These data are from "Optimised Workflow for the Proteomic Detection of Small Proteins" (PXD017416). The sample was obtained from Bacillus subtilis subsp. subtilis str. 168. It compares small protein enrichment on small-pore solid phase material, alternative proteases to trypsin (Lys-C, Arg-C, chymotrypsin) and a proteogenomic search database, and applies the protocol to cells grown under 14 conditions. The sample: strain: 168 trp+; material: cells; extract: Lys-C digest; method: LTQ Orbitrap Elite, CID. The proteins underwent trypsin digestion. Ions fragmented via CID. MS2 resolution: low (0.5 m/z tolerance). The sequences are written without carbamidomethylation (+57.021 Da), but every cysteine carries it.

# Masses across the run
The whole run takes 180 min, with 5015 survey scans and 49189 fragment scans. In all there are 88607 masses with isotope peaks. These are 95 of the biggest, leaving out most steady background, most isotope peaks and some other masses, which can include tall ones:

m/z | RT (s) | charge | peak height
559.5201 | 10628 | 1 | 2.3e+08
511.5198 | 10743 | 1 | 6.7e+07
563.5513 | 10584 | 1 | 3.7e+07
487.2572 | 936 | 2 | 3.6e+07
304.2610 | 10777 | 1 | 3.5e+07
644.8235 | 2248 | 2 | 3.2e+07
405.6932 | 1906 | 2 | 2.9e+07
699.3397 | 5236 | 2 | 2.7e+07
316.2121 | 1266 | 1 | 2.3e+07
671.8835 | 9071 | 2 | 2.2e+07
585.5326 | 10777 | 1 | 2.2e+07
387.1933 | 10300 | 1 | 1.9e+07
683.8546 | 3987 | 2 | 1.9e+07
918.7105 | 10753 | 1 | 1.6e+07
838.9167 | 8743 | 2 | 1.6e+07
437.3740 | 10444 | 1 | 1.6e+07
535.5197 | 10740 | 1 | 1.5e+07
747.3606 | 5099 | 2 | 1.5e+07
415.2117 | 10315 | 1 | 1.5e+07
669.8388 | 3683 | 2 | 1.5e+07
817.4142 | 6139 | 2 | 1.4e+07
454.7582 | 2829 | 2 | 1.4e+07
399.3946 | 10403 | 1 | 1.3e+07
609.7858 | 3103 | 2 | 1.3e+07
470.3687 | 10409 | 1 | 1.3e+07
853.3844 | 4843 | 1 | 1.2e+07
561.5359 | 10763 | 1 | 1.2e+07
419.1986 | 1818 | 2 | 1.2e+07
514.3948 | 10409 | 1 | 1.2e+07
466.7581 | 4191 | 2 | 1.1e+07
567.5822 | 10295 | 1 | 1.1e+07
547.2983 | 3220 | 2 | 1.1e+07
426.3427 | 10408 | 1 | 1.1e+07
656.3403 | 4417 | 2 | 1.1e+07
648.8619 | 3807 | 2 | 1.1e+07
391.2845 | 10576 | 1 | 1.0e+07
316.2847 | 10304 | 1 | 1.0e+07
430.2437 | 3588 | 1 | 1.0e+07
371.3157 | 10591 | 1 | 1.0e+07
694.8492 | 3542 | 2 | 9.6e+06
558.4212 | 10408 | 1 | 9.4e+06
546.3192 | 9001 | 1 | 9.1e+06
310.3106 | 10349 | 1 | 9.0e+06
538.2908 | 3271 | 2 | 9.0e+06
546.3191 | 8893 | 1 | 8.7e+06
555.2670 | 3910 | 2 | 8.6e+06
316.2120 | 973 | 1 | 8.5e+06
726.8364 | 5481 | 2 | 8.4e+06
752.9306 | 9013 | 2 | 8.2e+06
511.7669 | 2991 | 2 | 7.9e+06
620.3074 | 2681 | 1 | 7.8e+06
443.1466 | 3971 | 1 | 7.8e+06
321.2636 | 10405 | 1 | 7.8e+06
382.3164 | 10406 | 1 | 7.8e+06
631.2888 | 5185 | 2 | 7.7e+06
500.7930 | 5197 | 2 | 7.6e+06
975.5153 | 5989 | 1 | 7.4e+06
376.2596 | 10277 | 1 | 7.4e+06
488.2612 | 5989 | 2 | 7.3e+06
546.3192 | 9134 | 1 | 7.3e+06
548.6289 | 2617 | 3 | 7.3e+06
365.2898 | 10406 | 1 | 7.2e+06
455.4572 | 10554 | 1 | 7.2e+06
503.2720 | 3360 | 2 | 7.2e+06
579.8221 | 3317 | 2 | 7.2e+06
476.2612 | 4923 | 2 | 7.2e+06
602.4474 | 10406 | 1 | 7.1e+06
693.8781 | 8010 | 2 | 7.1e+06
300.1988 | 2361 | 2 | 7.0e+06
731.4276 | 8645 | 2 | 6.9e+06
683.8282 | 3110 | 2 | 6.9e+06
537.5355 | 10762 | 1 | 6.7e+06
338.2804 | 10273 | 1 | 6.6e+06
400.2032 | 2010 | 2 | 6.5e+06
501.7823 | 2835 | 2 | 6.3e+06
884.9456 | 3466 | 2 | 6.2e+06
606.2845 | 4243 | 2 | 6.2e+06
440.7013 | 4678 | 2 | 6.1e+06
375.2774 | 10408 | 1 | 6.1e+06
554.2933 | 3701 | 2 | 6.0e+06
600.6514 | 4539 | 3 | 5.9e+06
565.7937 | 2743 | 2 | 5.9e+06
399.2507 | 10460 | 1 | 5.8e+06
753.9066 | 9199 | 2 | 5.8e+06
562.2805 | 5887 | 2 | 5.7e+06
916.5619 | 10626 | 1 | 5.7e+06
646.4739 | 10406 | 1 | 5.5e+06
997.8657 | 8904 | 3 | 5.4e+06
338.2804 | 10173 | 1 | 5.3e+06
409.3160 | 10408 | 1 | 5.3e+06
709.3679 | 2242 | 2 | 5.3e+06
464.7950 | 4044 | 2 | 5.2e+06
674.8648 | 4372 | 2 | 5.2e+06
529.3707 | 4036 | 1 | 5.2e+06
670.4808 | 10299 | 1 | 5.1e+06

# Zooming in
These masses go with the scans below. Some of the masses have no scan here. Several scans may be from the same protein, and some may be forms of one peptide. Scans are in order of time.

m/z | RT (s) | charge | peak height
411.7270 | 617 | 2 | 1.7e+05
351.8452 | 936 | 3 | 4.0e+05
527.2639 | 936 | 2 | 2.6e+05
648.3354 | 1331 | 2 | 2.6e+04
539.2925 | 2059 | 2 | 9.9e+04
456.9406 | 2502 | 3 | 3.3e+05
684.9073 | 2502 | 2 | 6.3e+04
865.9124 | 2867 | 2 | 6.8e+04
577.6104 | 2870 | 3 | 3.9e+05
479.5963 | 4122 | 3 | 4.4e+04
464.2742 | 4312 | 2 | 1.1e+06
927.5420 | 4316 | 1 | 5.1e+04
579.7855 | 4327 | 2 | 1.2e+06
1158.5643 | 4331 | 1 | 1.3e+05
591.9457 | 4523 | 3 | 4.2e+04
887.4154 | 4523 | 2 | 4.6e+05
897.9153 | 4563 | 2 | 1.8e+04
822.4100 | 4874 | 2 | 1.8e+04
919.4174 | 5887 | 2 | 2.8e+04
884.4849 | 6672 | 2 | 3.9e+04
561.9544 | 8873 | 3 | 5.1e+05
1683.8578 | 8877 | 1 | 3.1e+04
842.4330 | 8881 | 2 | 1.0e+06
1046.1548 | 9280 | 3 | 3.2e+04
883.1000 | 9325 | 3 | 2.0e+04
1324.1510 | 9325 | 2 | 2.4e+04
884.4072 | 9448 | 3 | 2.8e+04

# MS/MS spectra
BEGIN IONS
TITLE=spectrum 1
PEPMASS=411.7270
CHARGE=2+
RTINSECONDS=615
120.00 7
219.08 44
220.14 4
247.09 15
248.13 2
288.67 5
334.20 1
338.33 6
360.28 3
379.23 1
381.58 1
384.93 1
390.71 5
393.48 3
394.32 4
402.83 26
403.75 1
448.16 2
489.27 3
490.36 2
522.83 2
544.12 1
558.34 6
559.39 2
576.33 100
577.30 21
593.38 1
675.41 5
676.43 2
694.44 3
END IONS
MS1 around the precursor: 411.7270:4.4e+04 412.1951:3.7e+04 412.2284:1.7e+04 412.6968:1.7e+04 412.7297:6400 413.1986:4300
Peak labels: 219.08 -> a2, 247.09 -> b2, 288.67 -> y5²⁺, 334.20 -> b3, 338.33 -> y6²⁺, 360.28 -> y3, 402.83 -> p-H2O²⁺, 489.27 -> y4, 490.36 -> y4 M+1, 558.34 -> y5-H2O, 576.33 -> y5, 577.30 -> y5 M+1, 675.41 -> y6
Proposed sequence: FVSERGK - confident, 99%
Protein: Small ribosomal subunit protein bS18 (rpsR, P21475)

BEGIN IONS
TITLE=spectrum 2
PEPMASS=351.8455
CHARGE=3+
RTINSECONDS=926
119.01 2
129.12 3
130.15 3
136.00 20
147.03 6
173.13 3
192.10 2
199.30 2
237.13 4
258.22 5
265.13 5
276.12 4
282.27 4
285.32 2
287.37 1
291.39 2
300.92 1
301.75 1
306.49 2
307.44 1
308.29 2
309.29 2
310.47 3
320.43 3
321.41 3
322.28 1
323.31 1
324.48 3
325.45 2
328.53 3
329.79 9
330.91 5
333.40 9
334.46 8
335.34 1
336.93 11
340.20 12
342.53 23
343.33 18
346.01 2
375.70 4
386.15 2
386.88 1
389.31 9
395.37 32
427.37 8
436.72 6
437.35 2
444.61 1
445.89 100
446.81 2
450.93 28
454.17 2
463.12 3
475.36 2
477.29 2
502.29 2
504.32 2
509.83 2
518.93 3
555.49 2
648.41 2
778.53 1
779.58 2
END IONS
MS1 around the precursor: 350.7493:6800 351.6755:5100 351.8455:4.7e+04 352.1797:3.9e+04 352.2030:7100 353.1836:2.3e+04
Peak labels: 129.12 -> y1-H2O, 136.00 -> imm Y, 147.03 -> y1, 237.13 -> a2, 265.13 -> b2, 276.12 -> y2, 333.40 -> b5²⁺, 389.31 -> y3, 395.37 -> y6²⁺, 445.89 -> y7²⁺, 454.17 -> b7²⁺
Proposed sequence: YTREDIEK - confident, 99%
Protein: Glutamine synthetase (glnA, P12425)

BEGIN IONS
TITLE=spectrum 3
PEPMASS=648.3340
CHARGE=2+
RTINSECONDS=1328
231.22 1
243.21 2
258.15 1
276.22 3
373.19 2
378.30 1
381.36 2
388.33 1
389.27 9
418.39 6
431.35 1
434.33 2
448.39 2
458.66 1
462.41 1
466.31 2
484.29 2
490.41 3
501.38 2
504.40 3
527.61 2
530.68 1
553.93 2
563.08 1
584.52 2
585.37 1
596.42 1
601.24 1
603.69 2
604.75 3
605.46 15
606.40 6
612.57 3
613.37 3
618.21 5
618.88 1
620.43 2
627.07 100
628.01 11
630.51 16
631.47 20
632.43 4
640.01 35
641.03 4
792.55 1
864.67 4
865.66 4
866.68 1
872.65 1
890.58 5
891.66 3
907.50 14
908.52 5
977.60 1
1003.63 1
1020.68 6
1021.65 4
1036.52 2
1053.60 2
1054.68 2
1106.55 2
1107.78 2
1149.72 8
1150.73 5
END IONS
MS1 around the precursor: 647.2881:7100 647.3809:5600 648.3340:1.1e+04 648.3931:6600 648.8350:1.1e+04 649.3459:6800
Peak labels: 276.22 -> y2, 389.27 -> b3-NH3 or y3, 490.41 -> b4-NH3, 504.40 -> y4, 527.61 -> y8²⁺, 792.55 -> b6, 907.50 -> b7, 908.52 -> b7 M+1, 1020.68 -> b8, 1021.65 -> b8 M+1, 1053.60 -> y8, 1149.72 -> b9, 1150.73 -> b9 M+1
Proposed sequence: [+43.0058]-AKYTREDIEK - possible, 55% / AK[+43.0058]YTREDIEK - unlikely, 35%
Protein: Glutamine synthetase (glnA, P12425)

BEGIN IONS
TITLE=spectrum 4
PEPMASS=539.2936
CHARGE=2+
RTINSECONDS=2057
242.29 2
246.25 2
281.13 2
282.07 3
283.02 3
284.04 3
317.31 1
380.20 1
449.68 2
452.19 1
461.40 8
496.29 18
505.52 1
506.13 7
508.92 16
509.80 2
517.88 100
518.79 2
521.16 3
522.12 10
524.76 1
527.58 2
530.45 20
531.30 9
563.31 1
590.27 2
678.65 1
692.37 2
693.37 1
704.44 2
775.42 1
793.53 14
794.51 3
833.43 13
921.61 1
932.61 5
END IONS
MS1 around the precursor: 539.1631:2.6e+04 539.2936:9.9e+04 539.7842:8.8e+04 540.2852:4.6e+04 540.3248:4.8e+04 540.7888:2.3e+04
Peak labels: -
Proposed sequence: unidentified

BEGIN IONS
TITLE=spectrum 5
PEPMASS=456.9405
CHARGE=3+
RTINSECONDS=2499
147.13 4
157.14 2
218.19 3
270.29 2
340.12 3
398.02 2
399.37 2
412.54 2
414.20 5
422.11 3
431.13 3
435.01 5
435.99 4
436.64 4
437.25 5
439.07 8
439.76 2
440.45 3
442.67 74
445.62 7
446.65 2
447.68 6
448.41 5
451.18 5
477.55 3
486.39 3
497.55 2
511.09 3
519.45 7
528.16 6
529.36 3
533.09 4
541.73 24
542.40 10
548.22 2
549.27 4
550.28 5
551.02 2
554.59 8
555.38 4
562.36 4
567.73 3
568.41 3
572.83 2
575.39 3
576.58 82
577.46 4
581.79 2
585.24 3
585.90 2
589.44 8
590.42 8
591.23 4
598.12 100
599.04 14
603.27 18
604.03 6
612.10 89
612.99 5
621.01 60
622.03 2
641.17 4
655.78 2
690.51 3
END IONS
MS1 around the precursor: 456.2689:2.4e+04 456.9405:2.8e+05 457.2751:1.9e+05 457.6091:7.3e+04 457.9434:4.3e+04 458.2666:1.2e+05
Peak labels: 147.13 -> y1, 157.14 -> b1, 218.19 -> y2, 270.29 -> b2, 541.73 -> y10-H2O²⁺ or y10-NH3²⁺, 576.58 -> b10²⁺, 603.27 -> b11-H2O²⁺ or b11-NH3²⁺, 612.10 -> b11²⁺, 690.51 -> y7
Proposed sequence: [+43.0058]-ILPRRVTGTNAK - probable, 85% / another sequence or form - unlikely, 15%
Protein: Small ribosomal subunit protein bS18 (rpsR, P21475)

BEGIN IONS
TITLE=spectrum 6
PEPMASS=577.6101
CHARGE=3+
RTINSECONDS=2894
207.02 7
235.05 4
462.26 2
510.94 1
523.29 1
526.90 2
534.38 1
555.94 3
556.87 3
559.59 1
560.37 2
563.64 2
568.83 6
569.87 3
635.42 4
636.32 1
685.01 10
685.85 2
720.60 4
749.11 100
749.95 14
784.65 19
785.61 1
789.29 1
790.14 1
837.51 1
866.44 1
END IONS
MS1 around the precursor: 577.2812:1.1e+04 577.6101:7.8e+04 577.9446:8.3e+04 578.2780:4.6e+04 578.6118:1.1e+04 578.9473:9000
Peak labels: 207.02 -> a2, 235.05 -> b2, 462.26 -> b5, 635.42 -> y10²⁺, 685.01 -> y11²⁺, 720.60 -> y12²⁺, 749.11 -> y13²⁺, 784.65 -> y14²⁺, 866.44 -> y7
Proposed sequence: YAGAVRSCDDIQTFK - confident, 99%
Protein: Glutamine synthetase (glnA, P12425)

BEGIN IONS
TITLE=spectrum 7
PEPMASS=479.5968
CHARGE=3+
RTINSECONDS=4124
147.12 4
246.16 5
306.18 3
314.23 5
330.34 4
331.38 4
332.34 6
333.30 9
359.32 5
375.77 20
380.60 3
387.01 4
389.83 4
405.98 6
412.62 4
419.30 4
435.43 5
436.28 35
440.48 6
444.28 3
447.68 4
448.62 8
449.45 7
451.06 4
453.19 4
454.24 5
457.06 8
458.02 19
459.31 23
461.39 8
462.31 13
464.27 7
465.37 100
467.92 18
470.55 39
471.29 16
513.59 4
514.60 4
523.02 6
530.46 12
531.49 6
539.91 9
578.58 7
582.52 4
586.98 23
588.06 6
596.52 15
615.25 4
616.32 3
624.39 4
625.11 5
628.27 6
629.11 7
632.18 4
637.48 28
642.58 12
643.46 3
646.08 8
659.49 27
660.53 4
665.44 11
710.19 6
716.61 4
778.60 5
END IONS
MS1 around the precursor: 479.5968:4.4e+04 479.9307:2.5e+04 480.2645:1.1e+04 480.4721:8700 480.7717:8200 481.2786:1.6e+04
Relative to scan 2, the neutral mass is about 383.25 Da heavier. Shared peaks include that scan's b5²⁺ and y1. Moved by the same mass, divided by the ion's charge: that scan's b7²⁺ to 646.08 (b10²⁺ here), y2 to 659.49 (y5 here), y6²⁺ to 586.98 (y9²⁺ here).
Peak labels: 147.12 -> y1, 246.16 -> y2, 330.34 -> y5²⁺, 333.30 -> b5²⁺, 359.32 -> y3, 387.01 -> y6²⁺, 530.46 -> y4, 531.49 -> y4 M+1, 539.91 -> b8²⁺, 586.98 -> y9²⁺, 596.52 -> b9²⁺, 646.08 -> b10²⁺, 659.49 -> y5, 660.53 -> y5 M+1, 665.44 -> b5
Proposed sequence: YTREDIEK[+43.0058]LVK - probable, 90%
Protein: Glutamine synthetase (glnA, P12425)

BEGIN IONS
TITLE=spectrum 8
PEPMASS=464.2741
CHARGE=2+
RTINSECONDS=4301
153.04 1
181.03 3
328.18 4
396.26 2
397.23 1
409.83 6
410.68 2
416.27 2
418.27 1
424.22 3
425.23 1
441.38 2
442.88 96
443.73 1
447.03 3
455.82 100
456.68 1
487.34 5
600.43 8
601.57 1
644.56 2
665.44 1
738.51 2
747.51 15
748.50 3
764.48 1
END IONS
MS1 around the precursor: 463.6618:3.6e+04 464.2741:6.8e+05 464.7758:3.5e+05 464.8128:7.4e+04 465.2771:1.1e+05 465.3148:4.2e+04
Peak labels: 181.03 -> b1, 328.18 -> b2, 416.27 -> y4, 424.22 -> b3-NH3, 487.34 -> y5, 600.43 -> y6, 601.57 -> y6 M+1, 747.51 -> y7, 748.50 -> y7 M+1
Proposed sequence: [+43.0058]-HFIAGIVK - probable, 90%
Protein: Glutamine synthetase (glnA, P12425)

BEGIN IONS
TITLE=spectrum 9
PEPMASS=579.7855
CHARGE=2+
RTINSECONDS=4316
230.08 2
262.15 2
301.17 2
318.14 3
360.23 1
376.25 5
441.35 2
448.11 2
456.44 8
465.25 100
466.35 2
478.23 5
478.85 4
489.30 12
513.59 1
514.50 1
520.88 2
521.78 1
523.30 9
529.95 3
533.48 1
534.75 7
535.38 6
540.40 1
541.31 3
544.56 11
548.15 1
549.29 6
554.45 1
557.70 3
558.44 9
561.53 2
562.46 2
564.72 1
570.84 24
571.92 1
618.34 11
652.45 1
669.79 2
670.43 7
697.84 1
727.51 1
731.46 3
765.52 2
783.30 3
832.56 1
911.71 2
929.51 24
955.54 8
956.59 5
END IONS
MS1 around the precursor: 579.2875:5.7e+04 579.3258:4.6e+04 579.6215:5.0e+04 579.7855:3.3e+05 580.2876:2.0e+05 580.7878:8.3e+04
Peak labels: 376.25 -> y3, 456.44 -> y8-H2O²⁺, 465.25 -> y8²⁺, 489.30 -> y4, 520.88 -> y9-H2O²⁺, 523.30 -> b5-H2O, 529.95 -> y9²⁺, 541.31 -> b5, 570.84 -> p-H2O²⁺, 618.34 -> y5, 670.43 -> b6, 731.46 -> y6, 783.30 -> b7, 929.51 -> y8
Proposed sequence: [+43.0058]-GEPTLELNDK - probable, 85% / another sequence or form - unlikely, 15%
Protein: Glutamine synthetase (glnA, P12425)

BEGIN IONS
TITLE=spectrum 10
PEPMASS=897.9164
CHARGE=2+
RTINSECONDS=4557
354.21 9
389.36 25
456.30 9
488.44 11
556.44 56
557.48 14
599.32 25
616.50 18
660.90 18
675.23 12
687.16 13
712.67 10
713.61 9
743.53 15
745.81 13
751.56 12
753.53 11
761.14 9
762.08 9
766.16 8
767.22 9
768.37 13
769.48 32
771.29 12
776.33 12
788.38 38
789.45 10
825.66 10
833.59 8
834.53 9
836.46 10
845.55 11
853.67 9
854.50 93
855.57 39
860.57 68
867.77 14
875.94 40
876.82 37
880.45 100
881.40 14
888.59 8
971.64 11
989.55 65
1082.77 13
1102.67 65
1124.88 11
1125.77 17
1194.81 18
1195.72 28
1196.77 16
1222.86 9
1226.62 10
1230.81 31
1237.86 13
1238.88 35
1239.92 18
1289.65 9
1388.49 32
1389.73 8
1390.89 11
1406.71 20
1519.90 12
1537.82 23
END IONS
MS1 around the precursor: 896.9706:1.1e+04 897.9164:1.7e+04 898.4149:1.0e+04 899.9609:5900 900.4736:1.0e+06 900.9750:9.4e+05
Peak labels: 389.36 -> y3, 488.44 -> y4, 616.50 -> y5, 769.48 -> y12²⁺, 788.38 -> b6-H2O, 833.59 -> y13²⁺, 860.57 -> y7, 989.55 -> y8, 1102.67 -> y9, 1230.81 -> y10, 1289.65 -> b10-H2O, 1390.89 -> y11, 1406.71 -> b11, 1519.90 -> b12 or y12-H2O, 1537.82 -> y12
Proposed sequence: EQFCQLEDEQVIEK - confident, 99%
Protein: RNA polymerase sigma-H factor (sigH, P17869)

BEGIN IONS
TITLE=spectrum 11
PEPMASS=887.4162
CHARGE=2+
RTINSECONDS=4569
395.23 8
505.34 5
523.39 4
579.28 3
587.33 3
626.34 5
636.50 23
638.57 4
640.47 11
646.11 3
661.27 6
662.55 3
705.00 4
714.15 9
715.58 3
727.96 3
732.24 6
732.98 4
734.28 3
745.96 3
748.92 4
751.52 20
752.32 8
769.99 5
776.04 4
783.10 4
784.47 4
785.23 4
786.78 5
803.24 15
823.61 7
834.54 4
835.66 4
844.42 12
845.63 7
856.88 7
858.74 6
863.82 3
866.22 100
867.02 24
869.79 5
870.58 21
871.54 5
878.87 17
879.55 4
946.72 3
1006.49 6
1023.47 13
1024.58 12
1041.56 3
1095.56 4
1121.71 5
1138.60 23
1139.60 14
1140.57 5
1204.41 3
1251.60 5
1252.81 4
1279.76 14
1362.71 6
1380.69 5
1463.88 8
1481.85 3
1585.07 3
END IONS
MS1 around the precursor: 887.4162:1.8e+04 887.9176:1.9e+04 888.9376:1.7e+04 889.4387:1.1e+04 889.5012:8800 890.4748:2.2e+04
Compared with scan 6, this peptide measures about 43.01 Da heavier. The peaks in common include scan 6's y7, y13²⁺ and y14²⁺.
Peak labels: 395.23 -> y3, 523.39 -> y4, 636.50 -> y5, 661.27 -> b6, 748.92 -> y13²⁺, 751.52 -> y6, 752.32 -> y6 M+1, 784.47 -> y14²⁺, 866.22 -> y7, 1006.49 -> b9-NH3, 1023.47 -> b9, 1095.56 -> y9-H2O, 1138.60 -> b10, 1139.60 -> b10 M+1, 1362.71 -> b12-NH3
Proposed sequence: [+43.0058]-YAGAVRSCDDIQTFK - probable, 90%
Protein: Glutamine synthetase (glnA, P12425)

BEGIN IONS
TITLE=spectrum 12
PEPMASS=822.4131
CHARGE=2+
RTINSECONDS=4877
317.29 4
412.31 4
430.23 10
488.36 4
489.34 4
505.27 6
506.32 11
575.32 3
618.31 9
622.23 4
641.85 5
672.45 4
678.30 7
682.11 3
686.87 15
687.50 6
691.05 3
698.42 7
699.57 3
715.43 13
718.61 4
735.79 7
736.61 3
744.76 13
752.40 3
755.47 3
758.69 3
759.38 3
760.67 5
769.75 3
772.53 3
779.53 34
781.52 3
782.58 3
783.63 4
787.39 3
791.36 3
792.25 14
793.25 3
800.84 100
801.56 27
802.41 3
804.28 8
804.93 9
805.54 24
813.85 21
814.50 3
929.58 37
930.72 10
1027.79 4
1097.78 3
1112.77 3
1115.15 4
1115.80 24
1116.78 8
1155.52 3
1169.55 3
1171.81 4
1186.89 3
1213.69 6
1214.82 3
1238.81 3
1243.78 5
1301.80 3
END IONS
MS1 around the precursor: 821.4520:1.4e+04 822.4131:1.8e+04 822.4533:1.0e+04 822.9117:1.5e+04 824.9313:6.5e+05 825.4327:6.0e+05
Against scan 9, the neutral mass is about 485.26 Da heavier. Recurring here: that scan's y4, y5 and y8. Moved by the same mass: that scan's b6 to 1155.52 (b10 here).
Peak labels: 489.34 -> y4, 618.31 -> y5, 686.87 -> y12²⁺, 687.50 -> a6, 698.42 -> b6-NH3, 699.57 -> b6-NH3 M+1, 715.43 -> b6, 744.76 -> y13²⁺, 814.50 -> y7-H2O, 929.58 -> y8, 930.72 -> y8 M+1, 1115.80 -> y10, 1116.78 -> y10 M+1, 1155.52 -> b10, 1243.78 -> y11
Proposed sequence: [+43.0058]-LDEKGEPTLELNDK - probable, 85% / another sequence or form - unlikely, 15%
Protein: Glutamine synthetase (glnA, P12425)

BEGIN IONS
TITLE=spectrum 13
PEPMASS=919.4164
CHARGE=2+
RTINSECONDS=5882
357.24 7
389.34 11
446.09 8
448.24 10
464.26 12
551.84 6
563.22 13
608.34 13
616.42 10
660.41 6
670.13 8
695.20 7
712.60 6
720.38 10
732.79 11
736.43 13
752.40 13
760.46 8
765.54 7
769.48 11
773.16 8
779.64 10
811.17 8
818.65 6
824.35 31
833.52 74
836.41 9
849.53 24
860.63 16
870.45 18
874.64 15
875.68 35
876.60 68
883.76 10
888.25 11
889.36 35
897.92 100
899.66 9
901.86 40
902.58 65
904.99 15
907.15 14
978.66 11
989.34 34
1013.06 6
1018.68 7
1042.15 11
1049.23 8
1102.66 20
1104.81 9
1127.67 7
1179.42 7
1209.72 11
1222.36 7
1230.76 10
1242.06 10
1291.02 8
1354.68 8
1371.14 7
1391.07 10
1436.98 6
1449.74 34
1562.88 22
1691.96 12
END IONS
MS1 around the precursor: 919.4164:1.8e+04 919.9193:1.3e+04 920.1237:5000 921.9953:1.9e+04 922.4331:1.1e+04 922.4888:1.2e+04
Relative to scan 10, the neutral mass is about 43.00 Da heavier. Shared peaks include scan 10's y3, y5, y7, y9, y10, y12²⁺ and y13²⁺. Moved by the same mass: scan 10's b11 to 1449.74.
Peak labels: 389.34 -> y3, 448.24 -> b3, 551.84 -> y9²⁺, 608.34 -> b4, 616.42 -> y5, 736.43 -> b5, 760.46 -> y12-H2O²⁺, 769.48 -> y12²⁺, 833.52 -> y13²⁺, 849.53 -> b6, 860.63 -> y7, 978.66 -> b7, 1102.66 -> y9, 1230.76 -> y10, 1449.74 -> b11, 1562.88 -> b12, 1691.96 -> b13
Proposed sequence: [+43.0058]-EQFCQLEDEQVIEK - probable, 90%
Protein: RNA polymerase sigma-H factor (sigH, P17869)

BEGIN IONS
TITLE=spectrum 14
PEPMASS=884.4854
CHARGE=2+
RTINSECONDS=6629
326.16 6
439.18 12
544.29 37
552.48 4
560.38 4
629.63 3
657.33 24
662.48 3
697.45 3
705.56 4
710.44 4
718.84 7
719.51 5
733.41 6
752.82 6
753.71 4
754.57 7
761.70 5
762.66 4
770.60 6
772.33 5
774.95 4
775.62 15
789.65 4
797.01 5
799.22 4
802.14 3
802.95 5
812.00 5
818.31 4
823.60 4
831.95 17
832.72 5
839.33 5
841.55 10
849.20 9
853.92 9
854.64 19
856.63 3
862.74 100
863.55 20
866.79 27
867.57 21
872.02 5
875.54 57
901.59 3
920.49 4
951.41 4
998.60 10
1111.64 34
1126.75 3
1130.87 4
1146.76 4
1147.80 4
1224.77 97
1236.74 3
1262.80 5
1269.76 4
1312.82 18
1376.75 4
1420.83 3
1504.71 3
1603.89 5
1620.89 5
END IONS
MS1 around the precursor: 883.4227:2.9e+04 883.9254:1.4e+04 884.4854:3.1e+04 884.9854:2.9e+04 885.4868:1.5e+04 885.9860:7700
Peak labels: -
Proposed sequence: no reliable match

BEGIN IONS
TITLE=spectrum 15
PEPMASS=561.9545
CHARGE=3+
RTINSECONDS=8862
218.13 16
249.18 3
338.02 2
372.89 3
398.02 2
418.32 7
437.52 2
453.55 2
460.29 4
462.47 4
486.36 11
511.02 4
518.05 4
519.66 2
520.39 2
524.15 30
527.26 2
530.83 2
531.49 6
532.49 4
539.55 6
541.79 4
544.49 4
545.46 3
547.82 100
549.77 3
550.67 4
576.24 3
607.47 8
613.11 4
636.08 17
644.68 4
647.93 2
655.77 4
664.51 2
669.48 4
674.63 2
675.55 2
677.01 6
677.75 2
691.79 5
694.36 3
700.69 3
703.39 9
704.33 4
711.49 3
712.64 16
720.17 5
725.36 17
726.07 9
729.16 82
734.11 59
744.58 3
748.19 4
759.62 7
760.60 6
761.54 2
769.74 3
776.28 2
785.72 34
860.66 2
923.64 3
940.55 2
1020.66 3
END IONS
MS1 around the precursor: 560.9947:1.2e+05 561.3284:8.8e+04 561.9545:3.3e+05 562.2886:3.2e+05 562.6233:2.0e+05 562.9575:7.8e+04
Peak labels: 218.13 -> y2, 460.29 -> y4, 486.36 -> y12³⁺, 524.15 -> y13³⁺, 607.47 -> y5, 636.08 -> y10²⁺, 669.48 -> b11²⁺, 729.16 -> y12²⁺, 734.11 -> b12²⁺, 785.72 -> y13²⁺, 940.55 -> b8, 1020.66 -> y8
Proposed sequence: [+43.0058]-ALGEHLFEHFIEAK - probable, 85% / another sequence or form - unlikely, 15%
Protein: Glutamine synthetase (glnA, P12425)

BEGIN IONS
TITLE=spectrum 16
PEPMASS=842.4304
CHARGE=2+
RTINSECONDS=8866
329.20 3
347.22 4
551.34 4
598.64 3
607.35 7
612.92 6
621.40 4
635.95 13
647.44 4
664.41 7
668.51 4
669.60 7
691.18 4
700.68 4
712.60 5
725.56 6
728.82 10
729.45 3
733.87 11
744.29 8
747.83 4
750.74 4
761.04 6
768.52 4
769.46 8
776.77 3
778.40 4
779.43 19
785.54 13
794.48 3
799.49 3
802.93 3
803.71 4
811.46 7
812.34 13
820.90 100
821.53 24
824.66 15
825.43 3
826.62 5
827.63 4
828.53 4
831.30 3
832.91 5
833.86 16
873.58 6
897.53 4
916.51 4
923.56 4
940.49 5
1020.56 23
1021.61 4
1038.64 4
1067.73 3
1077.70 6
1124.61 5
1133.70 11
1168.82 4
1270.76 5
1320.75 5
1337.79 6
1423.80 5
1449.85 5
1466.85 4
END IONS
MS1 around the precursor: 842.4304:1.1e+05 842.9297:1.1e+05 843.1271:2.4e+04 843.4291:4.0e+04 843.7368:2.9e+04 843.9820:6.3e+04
The same neutral mass as scan 15, in a different charge state and at about the same time. Recurring here: that scan's b8, b12²⁺, y5, y8, y10²⁺, y12²⁺ and y13²⁺.
Peak labels: 329.20 -> y3-H2O, 347.22 -> y3, 551.34 -> b5, 607.35 -> y5, 635.95 -> y10²⁺, 664.41 -> b6, 728.82 -> y12²⁺, 733.87 -> b12²⁺, 769.46 -> b13²⁺, 785.54 -> y13²⁺, 811.46 -> b7, 873.58 -> y7, 940.49 -> b8, 1020.56 -> y8, 1021.61 -> y8 M+1, 1077.70 -> b9, 1133.70 -> y9, 1270.76 -> y10, 1337.79 -> b11, 1466.85 -> b12
Proposed sequence: [+43.0058]-ALGEHLFEHFIEAK - probable, 85% / another sequence or form - unlikely, 15%
Protein: Glutamine synthetase (glnA, P12425)

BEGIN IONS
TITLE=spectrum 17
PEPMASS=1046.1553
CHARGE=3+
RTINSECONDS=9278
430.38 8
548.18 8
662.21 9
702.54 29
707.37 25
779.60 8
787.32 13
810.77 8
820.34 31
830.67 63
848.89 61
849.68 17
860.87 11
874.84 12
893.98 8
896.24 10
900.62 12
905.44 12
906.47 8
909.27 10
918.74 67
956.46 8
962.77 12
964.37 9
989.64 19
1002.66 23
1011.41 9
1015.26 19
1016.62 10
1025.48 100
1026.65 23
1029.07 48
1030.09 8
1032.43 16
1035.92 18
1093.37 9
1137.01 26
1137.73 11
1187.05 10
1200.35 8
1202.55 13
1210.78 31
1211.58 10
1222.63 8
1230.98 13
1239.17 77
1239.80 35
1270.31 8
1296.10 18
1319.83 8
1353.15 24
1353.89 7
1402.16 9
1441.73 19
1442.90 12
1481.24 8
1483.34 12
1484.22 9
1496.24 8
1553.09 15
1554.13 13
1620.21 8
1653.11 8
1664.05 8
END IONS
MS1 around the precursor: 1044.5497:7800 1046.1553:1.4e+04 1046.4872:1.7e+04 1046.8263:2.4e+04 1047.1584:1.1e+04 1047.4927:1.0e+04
Peak labels: 548.18 -> b4, 779.60 -> y6, 820.34 -> y13²⁺, 848.89 -> y14²⁺, 905.44 -> y15²⁺, 1035.92 -> y17²⁺, 1093.37 -> y18²⁺, 1137.01 -> y19²⁺, 1353.15 -> y23²⁺, 1441.73 -> b12, 1442.90 -> b12 M+1
Proposed sequence: [+43.0058]-EMEDLGFSDFNLGPEPEFFLFKLDEK - unlikely, 30% / another sequence or form - likely, 70%
Protein: Glutamine synthetase (glnA, P12425), if the peptide is right

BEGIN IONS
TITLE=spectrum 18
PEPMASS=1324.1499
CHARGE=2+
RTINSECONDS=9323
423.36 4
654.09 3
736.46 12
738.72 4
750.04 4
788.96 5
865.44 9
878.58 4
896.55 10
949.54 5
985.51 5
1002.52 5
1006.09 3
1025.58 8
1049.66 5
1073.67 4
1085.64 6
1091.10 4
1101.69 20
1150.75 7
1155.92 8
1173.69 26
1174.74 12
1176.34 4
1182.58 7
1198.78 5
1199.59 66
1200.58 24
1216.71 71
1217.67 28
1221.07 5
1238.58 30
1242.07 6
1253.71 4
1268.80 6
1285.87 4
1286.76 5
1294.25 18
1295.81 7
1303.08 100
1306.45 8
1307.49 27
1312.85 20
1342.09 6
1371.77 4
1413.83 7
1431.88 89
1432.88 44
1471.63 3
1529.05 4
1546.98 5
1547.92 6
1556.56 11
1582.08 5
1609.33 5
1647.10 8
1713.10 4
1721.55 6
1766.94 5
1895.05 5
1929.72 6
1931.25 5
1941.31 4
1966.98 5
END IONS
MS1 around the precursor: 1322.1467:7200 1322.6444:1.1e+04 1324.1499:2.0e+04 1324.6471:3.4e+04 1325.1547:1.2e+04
Peak labels: 423.36 -> y3, 736.46 -> y6, 865.44 -> y7, 985.51 -> b8-NH3, 1002.52 -> b8, 1049.66 -> y9, 1073.67 -> a9, 1101.69 -> b9, 1150.75 -> y10, 1173.69 -> y21²⁺, 1198.78 -> b10-H2O, 1199.59 -> b10-NH3, 1200.58 -> b10-NH3 M+1, 1216.71 -> b10, 1217.67 -> b10 M+1, 1238.58 -> y22²⁺, 1312.85 -> b11-NH3, 1413.83 -> y13-H2O, 1431.88 -> y13, 1432.88 -> y13 M+1, 1529.05 -> y14-H2O, 1546.98 -> y14, 1547.92 -> y14 M+1, 1895.05 -> b17-NH3
Proposed sequence: [+43.0058]-EERMENGIVDLPATLAEALEEFK - probable, 85% / another sequence or form - unlikely, 15%
Protein: Glutamine synthetase (glnA, P12425)

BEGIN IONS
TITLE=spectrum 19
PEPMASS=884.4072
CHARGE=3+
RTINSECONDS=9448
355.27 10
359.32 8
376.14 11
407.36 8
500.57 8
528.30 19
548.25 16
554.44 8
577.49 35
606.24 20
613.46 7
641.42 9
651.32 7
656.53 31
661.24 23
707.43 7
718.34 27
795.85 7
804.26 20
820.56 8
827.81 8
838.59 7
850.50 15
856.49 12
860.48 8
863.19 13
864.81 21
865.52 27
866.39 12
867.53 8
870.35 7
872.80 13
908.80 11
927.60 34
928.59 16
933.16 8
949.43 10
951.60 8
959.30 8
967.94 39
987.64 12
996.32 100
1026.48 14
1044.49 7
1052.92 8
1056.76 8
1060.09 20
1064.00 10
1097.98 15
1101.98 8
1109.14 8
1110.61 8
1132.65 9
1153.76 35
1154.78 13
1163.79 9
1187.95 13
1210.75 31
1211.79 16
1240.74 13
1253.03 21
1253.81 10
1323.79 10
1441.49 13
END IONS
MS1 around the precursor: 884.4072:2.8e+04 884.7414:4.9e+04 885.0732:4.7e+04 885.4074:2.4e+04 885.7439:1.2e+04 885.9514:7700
Peak labels: 407.36 -> y3, 548.25 -> b4, 554.44 -> y4, 577.49 -> y9²⁺, 661.24 -> b5, 718.34 -> b6, 850.50 -> y14²⁺, 863.19 -> b15²⁺, 865.52 -> b7, 866.39 -> b7 M+1, 927.60 -> y7, 928.59 -> y7 M+1, 967.94 -> y16²⁺, 996.32 -> y17²⁺, 1052.92 -> y18²⁺, 1056.76 -> y8, 1153.76 -> y9, 1154.78 -> y9 M+1, 1210.75 -> y10, 1211.79 -> y10 M+1, 1253.03 -> b21²⁺, 1323.79 -> y11, 1441.49 -> b12
Proposed sequence: [+43.0058]-EMEDLGFSDFNLGPEPEFFLFK - probable, 90%
Protein: Glutamine synthetase (glnA, P12425)

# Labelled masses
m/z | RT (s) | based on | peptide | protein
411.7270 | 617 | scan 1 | FVSERGK | rpsR
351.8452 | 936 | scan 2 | YTREDIEK | glnA
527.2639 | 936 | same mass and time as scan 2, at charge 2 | YTREDIEK | glnA
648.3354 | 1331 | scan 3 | [+43.0058]-AKYTREDIEK (site uncertain) | glnA
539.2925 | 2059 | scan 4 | unassigned | -
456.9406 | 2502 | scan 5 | [+43.0058]-ILPRRVTGTNAK | rpsR
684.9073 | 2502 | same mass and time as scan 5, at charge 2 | [+43.0058]-ILPRRVTGTNAK | rpsR
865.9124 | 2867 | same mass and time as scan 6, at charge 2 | YAGAVRSCDDIQTFK | glnA
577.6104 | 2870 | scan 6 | YAGAVRSCDDIQTFK | glnA
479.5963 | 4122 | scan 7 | YTREDIEK[+43.0058]LVK | glnA
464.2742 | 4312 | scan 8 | [+43.0058]-HFIAGIVK | glnA
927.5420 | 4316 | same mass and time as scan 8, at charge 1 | [+43.0058]-HFIAGIVK | glnA
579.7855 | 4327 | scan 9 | [+43.0058]-GEPTLELNDK | glnA
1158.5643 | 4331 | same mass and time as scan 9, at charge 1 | [+43.0058]-GEPTLELNDK | glnA
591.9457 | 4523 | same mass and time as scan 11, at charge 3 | [+43.0058]-YAGAVRSCDDIQTFK | glnA
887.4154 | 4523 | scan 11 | [+43.0058]-YAGAVRSCDDIQTFK | glnA
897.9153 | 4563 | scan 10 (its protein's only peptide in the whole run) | EQFCQLEDEQVIEK | sigH (rests on one peptide)
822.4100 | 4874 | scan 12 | [+43.0058]-LDEKGEPTLELNDK | glnA
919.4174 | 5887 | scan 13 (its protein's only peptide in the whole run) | [+43.0058]-EQFCQLEDEQVIEK | sigH (rests on one peptide)
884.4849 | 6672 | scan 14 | unassigned | -
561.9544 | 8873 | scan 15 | [+43.0058]-ALGEHLFEHFIEAK | glnA
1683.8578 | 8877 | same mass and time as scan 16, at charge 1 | [+43.0058]-ALGEHLFEHFIEAK | glnA
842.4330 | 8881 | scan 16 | [+43.0058]-ALGEHLFEHFIEAK | glnA
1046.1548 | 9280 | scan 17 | [+43.0058]-EMEDLGFSDFNLGPEPEFFLFKLDEK (only a guess) | glnA, if the peptide is right
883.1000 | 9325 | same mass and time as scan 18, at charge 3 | [+43.0058]-EERMENGIVDLPATLAEALEEFK | glnA
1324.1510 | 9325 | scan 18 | [+43.0058]-EERMENGIVDLPATLAEALEEFK | glnA
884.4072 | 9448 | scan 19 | [+43.0058]-EMEDLGFSDFNLGPEPEFFLFK | glnA

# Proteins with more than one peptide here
- Scans 1 and 5: 2 peptides of Small ribosomal subunit protein bS18 (rpsR, P21475). These scans cover residues 37-55 of its 79 residues.
- Scans 2, 3, 6, 7, 8, 9, 11, 12, 15, 16, 18 and 19: 10 peptides of Glutamine synthetase (glnA, P12425). These scans cover residues 2-14, 118-153, 201-215, 273-280, 378-400 and 408-421 of its 444 residues. Scan 17 may belong here too.